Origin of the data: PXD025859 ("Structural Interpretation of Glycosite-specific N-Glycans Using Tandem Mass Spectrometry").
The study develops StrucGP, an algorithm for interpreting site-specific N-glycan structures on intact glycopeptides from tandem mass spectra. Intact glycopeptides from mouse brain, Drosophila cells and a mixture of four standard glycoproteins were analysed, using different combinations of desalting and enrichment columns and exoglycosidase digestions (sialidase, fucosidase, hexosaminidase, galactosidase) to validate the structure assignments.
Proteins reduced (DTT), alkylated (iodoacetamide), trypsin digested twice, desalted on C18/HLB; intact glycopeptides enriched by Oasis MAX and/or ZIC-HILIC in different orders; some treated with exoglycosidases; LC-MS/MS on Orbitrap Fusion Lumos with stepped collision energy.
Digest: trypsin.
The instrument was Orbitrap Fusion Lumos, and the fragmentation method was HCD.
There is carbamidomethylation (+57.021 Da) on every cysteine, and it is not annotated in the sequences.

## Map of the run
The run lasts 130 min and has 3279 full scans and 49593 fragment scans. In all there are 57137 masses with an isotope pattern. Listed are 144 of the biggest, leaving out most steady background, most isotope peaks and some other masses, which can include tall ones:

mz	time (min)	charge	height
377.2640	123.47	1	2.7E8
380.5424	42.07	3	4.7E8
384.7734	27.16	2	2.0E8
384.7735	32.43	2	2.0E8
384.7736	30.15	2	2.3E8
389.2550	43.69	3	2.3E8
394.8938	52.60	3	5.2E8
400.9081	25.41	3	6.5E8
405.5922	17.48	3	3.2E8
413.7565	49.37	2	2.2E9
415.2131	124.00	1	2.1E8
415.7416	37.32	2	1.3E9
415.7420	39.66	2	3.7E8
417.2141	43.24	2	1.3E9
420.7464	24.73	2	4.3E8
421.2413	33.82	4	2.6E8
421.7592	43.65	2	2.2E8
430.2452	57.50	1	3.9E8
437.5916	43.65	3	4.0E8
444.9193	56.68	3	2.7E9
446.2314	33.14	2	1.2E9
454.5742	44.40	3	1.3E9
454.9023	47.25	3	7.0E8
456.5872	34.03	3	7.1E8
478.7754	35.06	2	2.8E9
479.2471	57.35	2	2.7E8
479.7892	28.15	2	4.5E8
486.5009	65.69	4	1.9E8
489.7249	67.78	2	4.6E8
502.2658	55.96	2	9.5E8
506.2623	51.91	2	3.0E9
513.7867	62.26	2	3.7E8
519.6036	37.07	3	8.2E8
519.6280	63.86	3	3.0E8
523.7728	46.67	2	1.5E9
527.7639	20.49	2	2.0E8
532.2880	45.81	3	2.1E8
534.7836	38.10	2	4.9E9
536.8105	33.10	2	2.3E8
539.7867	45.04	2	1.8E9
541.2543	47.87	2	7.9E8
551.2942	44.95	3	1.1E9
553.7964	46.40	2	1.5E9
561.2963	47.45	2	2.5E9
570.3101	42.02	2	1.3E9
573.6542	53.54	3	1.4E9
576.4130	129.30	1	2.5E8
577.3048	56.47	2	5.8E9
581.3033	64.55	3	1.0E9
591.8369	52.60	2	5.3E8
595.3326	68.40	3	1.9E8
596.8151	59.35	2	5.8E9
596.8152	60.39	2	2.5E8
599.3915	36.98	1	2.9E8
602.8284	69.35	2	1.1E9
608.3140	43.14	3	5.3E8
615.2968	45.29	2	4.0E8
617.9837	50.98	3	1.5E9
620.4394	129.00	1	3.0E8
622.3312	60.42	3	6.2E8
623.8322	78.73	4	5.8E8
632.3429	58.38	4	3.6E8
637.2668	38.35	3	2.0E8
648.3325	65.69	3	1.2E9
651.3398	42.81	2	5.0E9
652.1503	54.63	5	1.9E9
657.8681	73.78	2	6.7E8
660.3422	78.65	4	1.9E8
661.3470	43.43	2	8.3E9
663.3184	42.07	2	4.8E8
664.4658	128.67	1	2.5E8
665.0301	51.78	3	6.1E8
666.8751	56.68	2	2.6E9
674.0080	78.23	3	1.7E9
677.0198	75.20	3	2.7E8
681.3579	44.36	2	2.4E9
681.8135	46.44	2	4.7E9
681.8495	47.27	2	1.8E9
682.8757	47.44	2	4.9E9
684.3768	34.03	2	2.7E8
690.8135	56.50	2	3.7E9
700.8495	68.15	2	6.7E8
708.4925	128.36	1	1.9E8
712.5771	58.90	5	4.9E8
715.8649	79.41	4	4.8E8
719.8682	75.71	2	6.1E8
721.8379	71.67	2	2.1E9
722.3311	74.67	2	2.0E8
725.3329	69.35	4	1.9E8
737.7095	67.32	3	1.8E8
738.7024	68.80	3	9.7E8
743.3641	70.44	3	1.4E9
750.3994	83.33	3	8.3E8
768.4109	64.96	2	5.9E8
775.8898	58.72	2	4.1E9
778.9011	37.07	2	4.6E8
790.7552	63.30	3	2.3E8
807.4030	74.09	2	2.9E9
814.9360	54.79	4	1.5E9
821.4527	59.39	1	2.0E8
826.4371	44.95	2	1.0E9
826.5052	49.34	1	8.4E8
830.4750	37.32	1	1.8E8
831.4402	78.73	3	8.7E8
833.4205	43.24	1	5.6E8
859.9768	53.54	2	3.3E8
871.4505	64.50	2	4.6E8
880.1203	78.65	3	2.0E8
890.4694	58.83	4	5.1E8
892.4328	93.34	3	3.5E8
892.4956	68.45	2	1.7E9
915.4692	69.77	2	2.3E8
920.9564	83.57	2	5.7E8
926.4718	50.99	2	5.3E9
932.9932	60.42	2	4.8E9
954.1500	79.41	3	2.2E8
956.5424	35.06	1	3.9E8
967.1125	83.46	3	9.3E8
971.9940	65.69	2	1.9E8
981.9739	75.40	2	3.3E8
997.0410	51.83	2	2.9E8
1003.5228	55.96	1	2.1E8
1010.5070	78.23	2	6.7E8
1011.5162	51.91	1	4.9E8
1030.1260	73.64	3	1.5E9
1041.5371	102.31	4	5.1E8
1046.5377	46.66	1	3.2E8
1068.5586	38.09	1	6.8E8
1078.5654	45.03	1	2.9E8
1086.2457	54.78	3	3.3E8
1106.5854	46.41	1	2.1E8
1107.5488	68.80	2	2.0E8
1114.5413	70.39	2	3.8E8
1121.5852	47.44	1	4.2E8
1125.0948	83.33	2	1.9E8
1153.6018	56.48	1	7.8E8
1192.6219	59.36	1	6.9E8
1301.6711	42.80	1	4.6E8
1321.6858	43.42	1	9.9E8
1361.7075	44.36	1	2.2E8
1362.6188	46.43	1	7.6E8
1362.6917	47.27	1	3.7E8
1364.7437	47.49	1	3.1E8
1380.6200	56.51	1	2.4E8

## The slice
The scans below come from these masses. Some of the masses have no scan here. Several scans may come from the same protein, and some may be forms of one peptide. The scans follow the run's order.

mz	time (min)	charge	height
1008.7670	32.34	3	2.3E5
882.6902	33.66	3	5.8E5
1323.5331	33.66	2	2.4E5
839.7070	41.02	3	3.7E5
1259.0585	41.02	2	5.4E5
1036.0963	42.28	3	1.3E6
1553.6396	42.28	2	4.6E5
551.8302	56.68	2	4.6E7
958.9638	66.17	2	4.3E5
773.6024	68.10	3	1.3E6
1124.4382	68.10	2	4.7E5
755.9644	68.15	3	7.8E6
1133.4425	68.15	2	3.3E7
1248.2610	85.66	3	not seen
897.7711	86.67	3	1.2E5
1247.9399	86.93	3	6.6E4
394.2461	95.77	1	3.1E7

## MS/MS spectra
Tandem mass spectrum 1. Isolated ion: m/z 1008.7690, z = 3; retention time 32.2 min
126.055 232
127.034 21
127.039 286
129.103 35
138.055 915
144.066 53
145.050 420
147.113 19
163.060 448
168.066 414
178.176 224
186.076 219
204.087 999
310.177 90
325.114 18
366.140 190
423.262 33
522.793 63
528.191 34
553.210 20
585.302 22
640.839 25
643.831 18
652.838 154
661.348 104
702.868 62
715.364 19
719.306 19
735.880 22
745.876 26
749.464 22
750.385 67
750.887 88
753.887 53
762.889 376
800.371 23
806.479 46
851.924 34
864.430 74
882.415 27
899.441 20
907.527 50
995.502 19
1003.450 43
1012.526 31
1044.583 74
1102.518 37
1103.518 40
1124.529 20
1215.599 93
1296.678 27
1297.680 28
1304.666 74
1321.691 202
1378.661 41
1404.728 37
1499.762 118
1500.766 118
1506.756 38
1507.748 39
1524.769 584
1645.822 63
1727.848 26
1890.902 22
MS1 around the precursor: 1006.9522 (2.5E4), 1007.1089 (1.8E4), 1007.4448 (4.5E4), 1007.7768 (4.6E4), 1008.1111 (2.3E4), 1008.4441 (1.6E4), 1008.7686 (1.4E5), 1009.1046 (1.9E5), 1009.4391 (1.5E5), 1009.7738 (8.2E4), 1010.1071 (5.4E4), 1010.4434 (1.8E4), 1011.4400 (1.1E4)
Fragment annotation: 147.113: y1+ +K, 310.177: y2+ +Y, 423.262: y3+ +I, 749.464: y6+ +QVV, 806.479: y7+ +G, 907.527: y8+ +T, 1044.583: y9+ +H, 522.793: y9++, 800.371: b7+, 899.441: b8+ +V, 1012.526: b9+ +I, 129.103: y1-H2O+, 882.415: b8-NH3+, 995.502: b9-NH3+, 138.055: ox HexNAc fragment, 144.066: ox HexNAc fragment, 168.066: ox HexNAc-2H2O, 186.076: ox HexNAc-H2O, 204.087: ox HexNAc, 366.140: ox HexHexNAc, 528.191: ox Hex2HexNAc, 661.348: Y0++, 762.889: Y1++, 864.430: Y2++, 1321.691: Y0+, 1524.769: Y1+, 1727.848: Y2+
Call: YN(HexNAc2Hex8)HTGQVVIYK
Match probability: 90%

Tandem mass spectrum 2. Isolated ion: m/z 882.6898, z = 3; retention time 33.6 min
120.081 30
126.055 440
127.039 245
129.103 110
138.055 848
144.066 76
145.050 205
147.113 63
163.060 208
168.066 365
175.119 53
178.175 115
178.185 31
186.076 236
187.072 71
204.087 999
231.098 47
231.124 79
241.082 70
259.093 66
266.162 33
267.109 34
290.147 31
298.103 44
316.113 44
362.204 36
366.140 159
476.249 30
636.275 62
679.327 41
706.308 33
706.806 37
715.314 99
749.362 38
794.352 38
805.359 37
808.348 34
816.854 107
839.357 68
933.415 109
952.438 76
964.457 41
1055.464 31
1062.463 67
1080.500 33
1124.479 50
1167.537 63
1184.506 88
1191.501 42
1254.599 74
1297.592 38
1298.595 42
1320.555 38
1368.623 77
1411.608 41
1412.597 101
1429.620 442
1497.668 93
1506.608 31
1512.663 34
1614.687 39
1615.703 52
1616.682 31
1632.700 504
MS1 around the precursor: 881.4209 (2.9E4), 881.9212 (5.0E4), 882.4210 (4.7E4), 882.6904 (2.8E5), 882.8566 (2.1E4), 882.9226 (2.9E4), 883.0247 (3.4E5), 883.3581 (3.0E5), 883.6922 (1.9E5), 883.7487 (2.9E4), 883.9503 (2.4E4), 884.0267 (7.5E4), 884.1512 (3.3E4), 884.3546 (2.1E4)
Fragment annotation: 147.113: y1+ +K, 362.204: y3+ +NT, 476.249: y4+ +N, 636.275: y5+ +C, 749.362: y6+ +L, 964.457: y8+ +SQ, 1124.479: y9+ +C, 794.352: b7+, 129.103: y1-H2O+, 138.055: ox HexNAc fragment, 144.066: ox HexNAc fragment, 168.066: ox HexNAc-2H2O, 186.076: ox HexNAc-H2O, 204.087: ox HexNAc, 366.140: ox HexHexNAc, 715.314: Y0++, 816.854: Y1++, 1429.620: Y0+, 1632.700: Y1+, 120.081: F immonium
Call: FGTCSQLCN(HexNAc2Hex5)NTK
Match probability: 90%

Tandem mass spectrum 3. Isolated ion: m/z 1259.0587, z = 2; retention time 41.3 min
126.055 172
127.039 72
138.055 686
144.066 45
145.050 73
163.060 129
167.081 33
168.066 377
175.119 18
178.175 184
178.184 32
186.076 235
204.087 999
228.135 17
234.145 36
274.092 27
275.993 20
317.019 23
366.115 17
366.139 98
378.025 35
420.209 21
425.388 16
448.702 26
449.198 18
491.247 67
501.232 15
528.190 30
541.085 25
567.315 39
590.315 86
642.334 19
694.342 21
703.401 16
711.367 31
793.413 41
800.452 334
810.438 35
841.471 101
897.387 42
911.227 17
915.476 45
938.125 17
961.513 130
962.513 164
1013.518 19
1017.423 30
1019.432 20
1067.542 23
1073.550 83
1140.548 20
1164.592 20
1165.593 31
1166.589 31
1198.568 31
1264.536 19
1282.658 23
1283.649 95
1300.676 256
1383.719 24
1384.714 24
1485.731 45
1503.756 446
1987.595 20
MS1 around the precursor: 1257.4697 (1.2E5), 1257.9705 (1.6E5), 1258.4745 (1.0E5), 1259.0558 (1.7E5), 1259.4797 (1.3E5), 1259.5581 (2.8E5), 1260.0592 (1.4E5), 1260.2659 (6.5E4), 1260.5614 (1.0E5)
Fragment annotation: 234.145: y2+ +SK, 420.209: y4+ +AD, 491.247: y5+ +A, 590.315: y6+ +V, 703.401: y7+ +I, 800.452: y8+ +P, 915.476: y9+ +D, 1073.550: y11+ +GT, 228.135: b2+ +LN, 501.232: b5+ +GTD, 711.367: b7+ +PI, 810.438: b8+ +V, 1067.542: b11+ +AAD, 694.342: b7-NH3+, 793.413: b8-NH3+, 138.055: ox HexNAc fragment, 144.066: ox HexNAc fragment, 168.066: ox HexNAc-2H2O, 186.076: ox HexNAc-H2O, 204.087: ox HexNAc, 366.139: ox HexHexNAc, 528.190: ox Hex2HexNAc, 1300.676: Y0+, 1503.756: Y1+, 567.315: int(PIVAAD)
Call: LNGTDPIVAADSK with an N-glycan of about 1216 Da, composition not settled
Match probability: 90%

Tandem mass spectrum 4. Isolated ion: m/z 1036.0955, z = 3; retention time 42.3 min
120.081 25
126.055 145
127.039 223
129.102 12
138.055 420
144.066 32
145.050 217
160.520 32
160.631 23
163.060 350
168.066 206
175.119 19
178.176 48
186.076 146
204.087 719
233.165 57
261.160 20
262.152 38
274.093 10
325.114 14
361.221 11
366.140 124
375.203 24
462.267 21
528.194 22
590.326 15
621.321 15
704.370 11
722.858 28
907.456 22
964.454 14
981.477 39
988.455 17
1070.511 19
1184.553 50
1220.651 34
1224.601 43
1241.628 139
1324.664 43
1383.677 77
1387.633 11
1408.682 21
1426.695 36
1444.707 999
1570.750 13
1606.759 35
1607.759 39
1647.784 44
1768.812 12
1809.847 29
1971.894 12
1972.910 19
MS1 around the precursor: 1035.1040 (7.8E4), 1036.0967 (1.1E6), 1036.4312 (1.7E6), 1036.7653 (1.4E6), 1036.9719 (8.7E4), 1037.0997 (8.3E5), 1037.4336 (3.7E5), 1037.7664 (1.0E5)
Fragment annotation: 175.119: y1+ +R, 262.152: y2+ +S, 361.221: y3+ +V, 462.267: y4+ +T, 590.326: y5+ +Q, 704.370: y6+ +N, 981.477: y8+ +NY, 261.160: b2+ +FI, 375.203: b3+ +N, 964.454: y8-NH3+, 233.165: a2+, 138.055: ox HexNAc fragment, 144.066: ox HexNAc fragment, 168.066: ox HexNAc-2H2O, 186.076: ox HexNAc-H2O, 204.087: ox HexNAc, 366.140: ox HexHexNAc, 528.194: ox Hex2HexNAc, 621.321: Y0++, 722.858: Y1++, 1241.628: Y0+, 1444.707: Y1+, 1647.784: Y2+, 1809.847: Y3+, 1971.894: Y4+, 120.081: F immonium, 1972.910: Y4+ 13C
Call: FINYN(HexNAc2Hex9)QTVSR
Match probability: 90%

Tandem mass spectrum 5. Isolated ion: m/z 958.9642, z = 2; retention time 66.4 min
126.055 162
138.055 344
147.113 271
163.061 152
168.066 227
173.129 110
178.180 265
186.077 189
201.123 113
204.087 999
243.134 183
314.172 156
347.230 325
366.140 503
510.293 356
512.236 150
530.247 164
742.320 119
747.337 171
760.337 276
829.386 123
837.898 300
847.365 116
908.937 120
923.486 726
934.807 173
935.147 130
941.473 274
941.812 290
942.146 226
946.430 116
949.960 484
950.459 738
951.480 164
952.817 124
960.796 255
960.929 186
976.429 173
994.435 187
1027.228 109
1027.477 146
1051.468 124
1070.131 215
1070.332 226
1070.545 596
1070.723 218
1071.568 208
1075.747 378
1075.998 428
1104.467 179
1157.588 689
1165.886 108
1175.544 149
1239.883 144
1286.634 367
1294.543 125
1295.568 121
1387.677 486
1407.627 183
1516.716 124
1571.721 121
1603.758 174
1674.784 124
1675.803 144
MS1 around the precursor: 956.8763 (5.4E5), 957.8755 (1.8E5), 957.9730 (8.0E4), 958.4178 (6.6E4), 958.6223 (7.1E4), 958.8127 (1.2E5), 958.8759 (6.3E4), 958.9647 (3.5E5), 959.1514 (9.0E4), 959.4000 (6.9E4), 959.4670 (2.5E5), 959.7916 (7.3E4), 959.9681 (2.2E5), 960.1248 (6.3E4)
Fragment annotation: 147.113: y1+ +K, 347.230: y3+ +TV, 510.293: y4+ +Y, 923.486: y8+, 1070.545: y9+ +F, 1157.588: y10+ +S, 1286.634: y11+ +E, 1387.677: y12+ +T, 1516.716: y13+ +E, 1603.758: y14+ +S, 1674.784: y15+ +A, 837.898: y15++, 243.134: b2+ +LE, 314.172: b3+ +A, 530.247: b5+ +SE, 760.337: b7+ +TE, 847.365: b8+ +S, 994.435: b9+ +F, 1051.468: b10+ +G, 1294.543: b12+ +NE, 1407.627: b13+ +I, 829.386: y15-NH3++, 512.236: b5-H2O+, 742.320: b7-H2O+, 976.429: b9-H2O+, 949.960: precursor-H2O++, 173.129: int(TV-CO), 201.123: int(TV), 950.459: precursor-H2O++ 13C
Call: LEASETESFGNEIYTVK
Match probability: 99%

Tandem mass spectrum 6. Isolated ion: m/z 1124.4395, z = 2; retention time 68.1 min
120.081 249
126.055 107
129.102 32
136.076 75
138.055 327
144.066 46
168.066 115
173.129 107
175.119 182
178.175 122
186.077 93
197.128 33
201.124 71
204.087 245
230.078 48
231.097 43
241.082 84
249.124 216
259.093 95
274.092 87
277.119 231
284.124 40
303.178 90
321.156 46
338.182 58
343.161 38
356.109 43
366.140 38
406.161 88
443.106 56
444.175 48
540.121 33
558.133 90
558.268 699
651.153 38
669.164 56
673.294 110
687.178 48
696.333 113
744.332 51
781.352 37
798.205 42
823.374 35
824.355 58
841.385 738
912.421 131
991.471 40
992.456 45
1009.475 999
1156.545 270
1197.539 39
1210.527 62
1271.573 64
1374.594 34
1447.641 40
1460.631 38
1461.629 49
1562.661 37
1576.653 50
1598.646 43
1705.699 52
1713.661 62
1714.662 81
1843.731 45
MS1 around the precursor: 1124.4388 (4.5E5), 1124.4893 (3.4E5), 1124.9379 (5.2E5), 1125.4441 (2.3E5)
Fragment annotation: 175.119: y1+ +R, 338.182: y2+ +Y, 558.268: y4+ +GY, 673.294: y5+ +D, 744.332: y6+ +A, 841.385: y7+ +P, 912.421: y8+ +A, 1009.475: y9+ +P, 1156.545: y10+ +F, 1271.573: y11+ +D, 1598.646: y14+ +DD(-h2o)D, 1713.661: y15+ +D, 277.119: b2+ +FE, 406.161: b3+ +E, 321.156: y2-NH3+, 823.374: y7-H2O+, 824.355: y7-NH3+, 991.471: y9-H2O+, 992.456: y9-NH3+, 249.124: a2+, 231.097: int(EE-CO), 241.082: int(EE-H2O), 259.093: int(EE), 284.124: int(PAD), 443.106: int(DDD(-h2o)D), 120.081: F immonium, 136.076: Y immonium, 1714.662: y15+ 13C
Call: FEEEDDD(-h2o)DDFPAPADGYYR
Match probability: 30%
Other contenders: FEEEDDDD(-h2o)DFPAPADGYYR, probability 25%; FEEEDD(-h2o)DDDFPAPADGYYR, probability 25%; something else, probability 20%
The fragments leave the site open.

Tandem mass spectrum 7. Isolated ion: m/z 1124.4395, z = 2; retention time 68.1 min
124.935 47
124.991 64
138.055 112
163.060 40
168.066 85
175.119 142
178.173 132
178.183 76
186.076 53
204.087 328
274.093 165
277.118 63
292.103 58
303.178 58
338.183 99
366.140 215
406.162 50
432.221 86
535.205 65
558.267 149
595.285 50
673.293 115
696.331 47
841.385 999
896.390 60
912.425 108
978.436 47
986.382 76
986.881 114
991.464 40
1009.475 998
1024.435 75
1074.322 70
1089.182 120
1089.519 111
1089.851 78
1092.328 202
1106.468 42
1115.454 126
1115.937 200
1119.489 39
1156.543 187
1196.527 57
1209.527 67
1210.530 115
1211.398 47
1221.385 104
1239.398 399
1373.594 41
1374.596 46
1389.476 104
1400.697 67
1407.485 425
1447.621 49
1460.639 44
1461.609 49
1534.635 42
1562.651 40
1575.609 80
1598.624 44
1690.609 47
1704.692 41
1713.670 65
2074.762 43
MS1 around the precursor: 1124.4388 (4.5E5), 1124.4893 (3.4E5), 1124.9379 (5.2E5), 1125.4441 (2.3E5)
Fragment annotation: 175.119: y1+ +R, 338.183: y2+ +Y, 558.267: y4+ +GY, 673.293: y5+ +D, 841.385: y7+ +PA, 912.425: y8+ +A, 1009.475: y9+ +P, 1156.543: y10+ +F, 1713.670: y15+, 986.382: y17++ +EE, 277.118: b2+ +FE, 406.162: b3+ +E, 535.205: b4+ +E, 1092.328: b9+, 1239.398: b10+ +F, 1407.485: b12+ +PA, 1690.609: b15+ +PAD, 991.464: y9-H2O+, 1074.322: b9-H2O+, 1221.385: b10-H2O+, 1389.476: b12-H2O+, 1211.398: a10+, 986.881: y17++ 13C
Call: FEEEDDD(-h2o)DDFPAPADGYYR
Match probability: 20%
Other contenders: FEEEDD(-h2o)DDDFPAPADGYYR, probability 20%; FEEEDDDD(-h2o)DFPAPADGYYR, probability 20%; FEEEDDDDD(-h2o)FPAPADGYYR, probability 20%; something else, probability 20%
The fragments leave the site open.

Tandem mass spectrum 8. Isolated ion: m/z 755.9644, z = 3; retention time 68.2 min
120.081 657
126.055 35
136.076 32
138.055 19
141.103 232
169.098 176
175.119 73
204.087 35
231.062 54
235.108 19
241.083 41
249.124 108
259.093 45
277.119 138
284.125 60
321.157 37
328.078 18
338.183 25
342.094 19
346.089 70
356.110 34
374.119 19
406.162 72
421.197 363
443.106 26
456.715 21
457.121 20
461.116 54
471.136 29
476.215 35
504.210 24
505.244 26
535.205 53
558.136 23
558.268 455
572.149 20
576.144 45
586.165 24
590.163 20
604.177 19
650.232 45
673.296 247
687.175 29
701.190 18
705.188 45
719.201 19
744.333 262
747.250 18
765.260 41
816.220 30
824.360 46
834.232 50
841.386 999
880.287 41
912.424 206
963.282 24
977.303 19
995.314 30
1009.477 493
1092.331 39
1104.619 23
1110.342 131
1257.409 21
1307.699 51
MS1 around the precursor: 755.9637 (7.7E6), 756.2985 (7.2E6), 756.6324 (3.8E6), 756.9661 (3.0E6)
Fragment annotation: 175.119: y1+ +R, 338.183: y2+ +Y, 558.268: y4+ +GY, 673.296: y5+ +D, 744.333: y6+ +A, 841.386: y7+ +P, 421.197: y7++, 912.424: y8+ +A, 456.715: y8++, 1009.477: y9+ +P, 505.244: y9++, 277.119: b2+ +FE, 406.162: b3+ +E, 535.205: b4+ +E, 650.232: b5+ +D, 765.260: b6+ +D, 880.287: b7+ +D, 995.314: b8+ +D, 1110.342: b9+ +D, 1257.409: b10+ +F, 321.157: y2-NH3+, 824.360: y7-NH3+, 747.250: b6-H2O+, 977.303: b8-H2O+, 1092.331: b9-H2O+, 249.124: a2+, 141.103: int(PA-CO), 169.098: int(PA), 231.062: int(DD), 241.083: int(EE-H2O), 259.093: int(EE), 284.125: int(PAD), 346.089: int(DDD), 356.110: int(EED-H2O), 374.119: int(EED), 461.116: int(DDDD), 504.210: int(PADGY), 120.081: F immonium, 136.076: Y immonium
Call: FEEEDDDDDFPAPADGYYR
Match probability: 99%

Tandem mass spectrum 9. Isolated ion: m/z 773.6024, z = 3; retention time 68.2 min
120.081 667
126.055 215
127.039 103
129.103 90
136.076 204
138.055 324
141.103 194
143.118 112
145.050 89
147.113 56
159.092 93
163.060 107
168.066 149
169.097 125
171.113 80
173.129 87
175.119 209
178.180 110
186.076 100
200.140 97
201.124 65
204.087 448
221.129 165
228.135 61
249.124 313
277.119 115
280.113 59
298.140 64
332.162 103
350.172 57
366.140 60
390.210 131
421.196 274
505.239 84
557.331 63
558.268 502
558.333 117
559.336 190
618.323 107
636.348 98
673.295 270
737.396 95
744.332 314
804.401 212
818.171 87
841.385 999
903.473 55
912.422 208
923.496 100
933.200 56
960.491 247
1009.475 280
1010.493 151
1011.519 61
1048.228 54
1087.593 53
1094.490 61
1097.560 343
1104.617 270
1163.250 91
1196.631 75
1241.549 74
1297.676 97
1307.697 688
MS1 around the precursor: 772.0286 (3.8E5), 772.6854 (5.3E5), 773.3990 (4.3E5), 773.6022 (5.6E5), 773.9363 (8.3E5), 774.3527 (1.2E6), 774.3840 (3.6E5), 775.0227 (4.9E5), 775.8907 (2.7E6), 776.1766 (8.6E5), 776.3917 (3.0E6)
Compared with scan 8, this peptide measures about 52.91 Da heavier. Recurring here: scan 8's y4+, y5+, y6+, y7+, y7++, y8+, y9+ and y9++. Shifted by that mass: scan 8's b6+ to 818.171, b7+ to 933.200, b8+ to 1048.228, b9+ to 1163.250.
Fragment annotation: 175.119: y1+ +R, 558.268: y4+ +GYY, 673.295: y5+ +D, 744.332: y6+ +A, 841.385: y7+ +P, 421.196: y7++, 912.422: y8+ +A, 1009.475: y9+ +P, 505.239: y9++, 277.119: b2+ +FE, 818.171: b6+, 933.200: b7+ +D, 1048.228: b8+ +D, 1163.250: b9+ +D, 249.124: a2+, 141.103: int(PA-CO), 169.097: int(PA), 120.081: F immonium, 136.076: Y immonium
Call: FEEEDDDDDFPAPADGYYR and an iron(III) ion in place of three protons (+52.911 Da), position not fixed by the fragments
Match probability: 90%

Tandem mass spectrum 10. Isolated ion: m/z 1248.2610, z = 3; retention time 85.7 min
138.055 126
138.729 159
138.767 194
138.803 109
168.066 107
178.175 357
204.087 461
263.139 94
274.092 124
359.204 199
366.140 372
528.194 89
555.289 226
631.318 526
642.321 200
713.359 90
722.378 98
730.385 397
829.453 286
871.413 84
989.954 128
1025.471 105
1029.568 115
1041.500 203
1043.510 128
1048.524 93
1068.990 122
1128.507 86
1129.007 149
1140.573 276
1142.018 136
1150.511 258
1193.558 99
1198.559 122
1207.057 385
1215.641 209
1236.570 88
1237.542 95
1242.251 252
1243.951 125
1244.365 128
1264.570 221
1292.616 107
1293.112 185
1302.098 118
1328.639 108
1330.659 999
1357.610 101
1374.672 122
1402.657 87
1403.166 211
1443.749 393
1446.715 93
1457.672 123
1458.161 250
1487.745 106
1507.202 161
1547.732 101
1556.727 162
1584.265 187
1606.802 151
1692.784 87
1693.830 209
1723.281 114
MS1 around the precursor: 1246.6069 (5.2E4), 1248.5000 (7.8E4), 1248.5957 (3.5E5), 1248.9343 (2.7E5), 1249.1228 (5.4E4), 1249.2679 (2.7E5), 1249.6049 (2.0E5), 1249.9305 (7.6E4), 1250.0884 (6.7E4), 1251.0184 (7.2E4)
Fragment annotation: 359.204: y3+ +PSR, 631.318: y7+, 730.385: y8+ +V, 829.453: y9+ +V, 1029.568: y11+ +TV, 1215.641: y13+ +GE, 1330.659: y14+ +N(deam), 1443.749: y15+ +I, 722.378: y15++, 1606.802: y16+ +Y, 1693.830: y17+ +S, 1128.507: y22++, 1302.098: y25++ +SFL, 871.413: b8+, 1041.500: b10+ +GI, 1140.573: b11+ +V, 1374.672: b13+ +SF, 1487.745: b14+ +L, 989.954: b18++, 1025.471: b19++ +A, 1068.990: b20++ +S, 1150.511: b21++ +Y, 1207.057: b22++ +I, 1264.570: b23++ +N(deam), 1357.610: b25++ +GE, 1457.672: b27++ +TV, 1507.202: b28++ +V, 1556.727: b29++ +V, 1692.784: b33++, 713.359: y8-NH3+, 1293.112: y25-H2O++, 1142.018: b21-NH3++, 1198.559: b22-NH3++, 1547.732: b29-H2O++, 1242.251: precursor-H2O+++, 1129.007: y22++ 13C, 1458.161: b27++ 13C
Call: LGKPEDCAGIVSFLCSEDASYIN(deam)GETVVVGGGTPSR
Match probability: 90%

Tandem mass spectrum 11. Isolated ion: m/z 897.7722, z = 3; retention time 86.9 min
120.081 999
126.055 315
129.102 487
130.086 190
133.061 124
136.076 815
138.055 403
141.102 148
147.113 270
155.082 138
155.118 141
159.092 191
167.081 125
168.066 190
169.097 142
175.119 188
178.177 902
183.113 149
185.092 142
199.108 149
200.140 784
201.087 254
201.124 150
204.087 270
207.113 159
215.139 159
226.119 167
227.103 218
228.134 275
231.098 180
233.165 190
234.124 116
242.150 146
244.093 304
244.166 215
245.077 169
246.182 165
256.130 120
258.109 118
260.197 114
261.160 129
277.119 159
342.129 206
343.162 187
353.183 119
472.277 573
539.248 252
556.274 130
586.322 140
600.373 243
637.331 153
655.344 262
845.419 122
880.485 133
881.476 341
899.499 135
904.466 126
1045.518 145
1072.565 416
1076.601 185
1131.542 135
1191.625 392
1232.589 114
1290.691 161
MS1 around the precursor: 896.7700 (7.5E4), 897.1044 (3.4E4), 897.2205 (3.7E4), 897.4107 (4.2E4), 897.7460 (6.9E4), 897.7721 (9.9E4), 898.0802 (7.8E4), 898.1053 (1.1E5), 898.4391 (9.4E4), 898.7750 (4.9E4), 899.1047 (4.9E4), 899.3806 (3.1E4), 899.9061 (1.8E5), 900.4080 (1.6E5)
Fragment annotation: 147.113: y1+ +K, 246.182: y2+ +V, 472.277: y4+ +PE, 600.373: y5+ +K, 1076.601: y9+, 1191.625: y10+ +N(deam), 1290.691: y11+ +V, 1232.589: y21++, 228.134: b2+ +NI, 343.162: b3+ +D, 129.102: y1-H2O+, 130.086: y1-NH3+, 200.140: a2+, 120.081: F immonium
Call: NIDQSEFEGFSFVN(deam)SEFLKPEVK
Match probability: 90%

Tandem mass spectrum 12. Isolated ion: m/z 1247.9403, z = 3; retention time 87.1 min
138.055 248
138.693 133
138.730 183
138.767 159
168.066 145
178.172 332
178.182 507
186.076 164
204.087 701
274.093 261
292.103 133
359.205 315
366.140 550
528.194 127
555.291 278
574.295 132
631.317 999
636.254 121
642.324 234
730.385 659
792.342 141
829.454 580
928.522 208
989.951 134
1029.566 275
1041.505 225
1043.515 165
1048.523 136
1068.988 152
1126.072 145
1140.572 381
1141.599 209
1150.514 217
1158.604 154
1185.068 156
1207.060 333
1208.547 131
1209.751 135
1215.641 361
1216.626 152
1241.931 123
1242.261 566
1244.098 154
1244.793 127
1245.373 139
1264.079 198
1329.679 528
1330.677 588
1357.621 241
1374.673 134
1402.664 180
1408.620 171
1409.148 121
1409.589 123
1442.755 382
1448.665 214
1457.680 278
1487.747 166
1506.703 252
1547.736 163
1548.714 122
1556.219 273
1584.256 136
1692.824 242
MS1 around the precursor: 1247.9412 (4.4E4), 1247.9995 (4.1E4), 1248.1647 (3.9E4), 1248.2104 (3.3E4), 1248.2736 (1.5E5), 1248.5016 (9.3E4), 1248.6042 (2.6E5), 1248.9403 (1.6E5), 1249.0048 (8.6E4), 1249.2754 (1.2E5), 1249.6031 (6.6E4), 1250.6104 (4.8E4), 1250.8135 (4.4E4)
Against scan 10, the neutral mass is about 0.96 Da lighter. The peaks in common include scan 10's b21++, b22++, y3+, y7+, y8+, y9+, y11+ and y13+. Moved by the same mass, divided by the ion's charge: that scan's b23++ to 1264.079, b28++ to 1506.703, y14+ to 1329.679.
Fragment annotation: 359.205: y3+ +PSR, 574.295: y6+ +GGT, 631.317: y7+ +G, 730.385: y8+ +V, 829.454: y9+ +V, 928.522: y10+ +V, 1029.566: y11+ +T, 1158.604: y12+ +E, 1215.641: y13+ +G, 1329.679: y14+ +N, 1442.755: y15+ +I, 1041.505: b10+, 1140.572: b11+ +V, 1374.673: b13+ +SF, 1487.747: b14+ +L, 989.951: b18++, 1068.988: b20++ +AS, 1150.514: b21++ +Y, 1207.060: b22++ +I, 1264.079: b23++ +N, 1506.703: b28++, 1448.665: b27-NH3++, 1547.736: b29-NH3++, 1241.931: precursor-H2O+++, 1242.261: precursor-NH3+++, 1330.677: y14+ 13C
Call: LGKPEDCAGIVSFLCSEDASYINGETVVVGGGTPSR
Match probability: 99%

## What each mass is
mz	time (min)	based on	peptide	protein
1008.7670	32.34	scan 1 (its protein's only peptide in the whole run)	YN(HexNAc2Hex8)HTGQVVIYK	Itga1 (rests on one peptide)
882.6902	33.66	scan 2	FGTCSQLCN(HexNAc2Hex5)NTK	Lrp1
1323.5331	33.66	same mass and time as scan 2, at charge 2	FGTCSQLCN(HexNAc2Hex5)NTK	Lrp1
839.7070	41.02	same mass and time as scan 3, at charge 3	LNGTDPIVAADSK with an N-glycan of about 1216 Da, composition not settled	Lrp1
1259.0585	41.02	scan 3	LNGTDPIVAADSK plus an N-glycan near 1216 Da; its composition is open	Lrp1
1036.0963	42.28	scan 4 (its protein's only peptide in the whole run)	FINYN(HexNAc2Hex9)QTVSR	Emc1 (rests on one peptide)
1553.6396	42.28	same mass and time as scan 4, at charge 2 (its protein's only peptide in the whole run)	FINYN(HexNAc2Hex9)QTVSR	Emc1 (rests on one peptide)
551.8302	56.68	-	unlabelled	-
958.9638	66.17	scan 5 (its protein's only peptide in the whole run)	LEASETESFGNEIYTVK	Rnmt (rests on one peptide)
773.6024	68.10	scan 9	FEEEDDDDDFPAPADGYYR, carrying an iron(III) ion in place of three protons (+52.911 Da) at an undetermined site	Sv2a
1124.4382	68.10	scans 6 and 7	FEEEDDD(-h2o)DDFPAPADGYYR (site uncertain)	Sv2a
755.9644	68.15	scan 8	FEEEDDDDDFPAPADGYYR	Sv2a
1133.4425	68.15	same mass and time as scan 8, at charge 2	FEEEDDDDDFPAPADGYYR	Sv2a
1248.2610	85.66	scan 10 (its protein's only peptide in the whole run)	LGKPEDCAGIVSFLCSEDASYIN(deam)GETVVVGGGTPSR	Dhrs4 (rests on one peptide)
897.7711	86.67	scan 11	NIDQSEFEGFSFVN(deam)SEFLKPEVK	a variant or close relative of Prkca
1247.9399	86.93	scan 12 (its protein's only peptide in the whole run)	LGKPEDCAGIVSFLCSEDASYINGETVVVGGGTPSR	Dhrs4 (rests on one peptide)
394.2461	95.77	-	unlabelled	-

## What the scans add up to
- Scans 2 and 3: 2 peptides of Prolow-density lipoprotein receptor-related protein 1 (Lrp1, Q91ZX7). These scans cover residues 3832-3843 and 4075-4087 of its 4545 residues.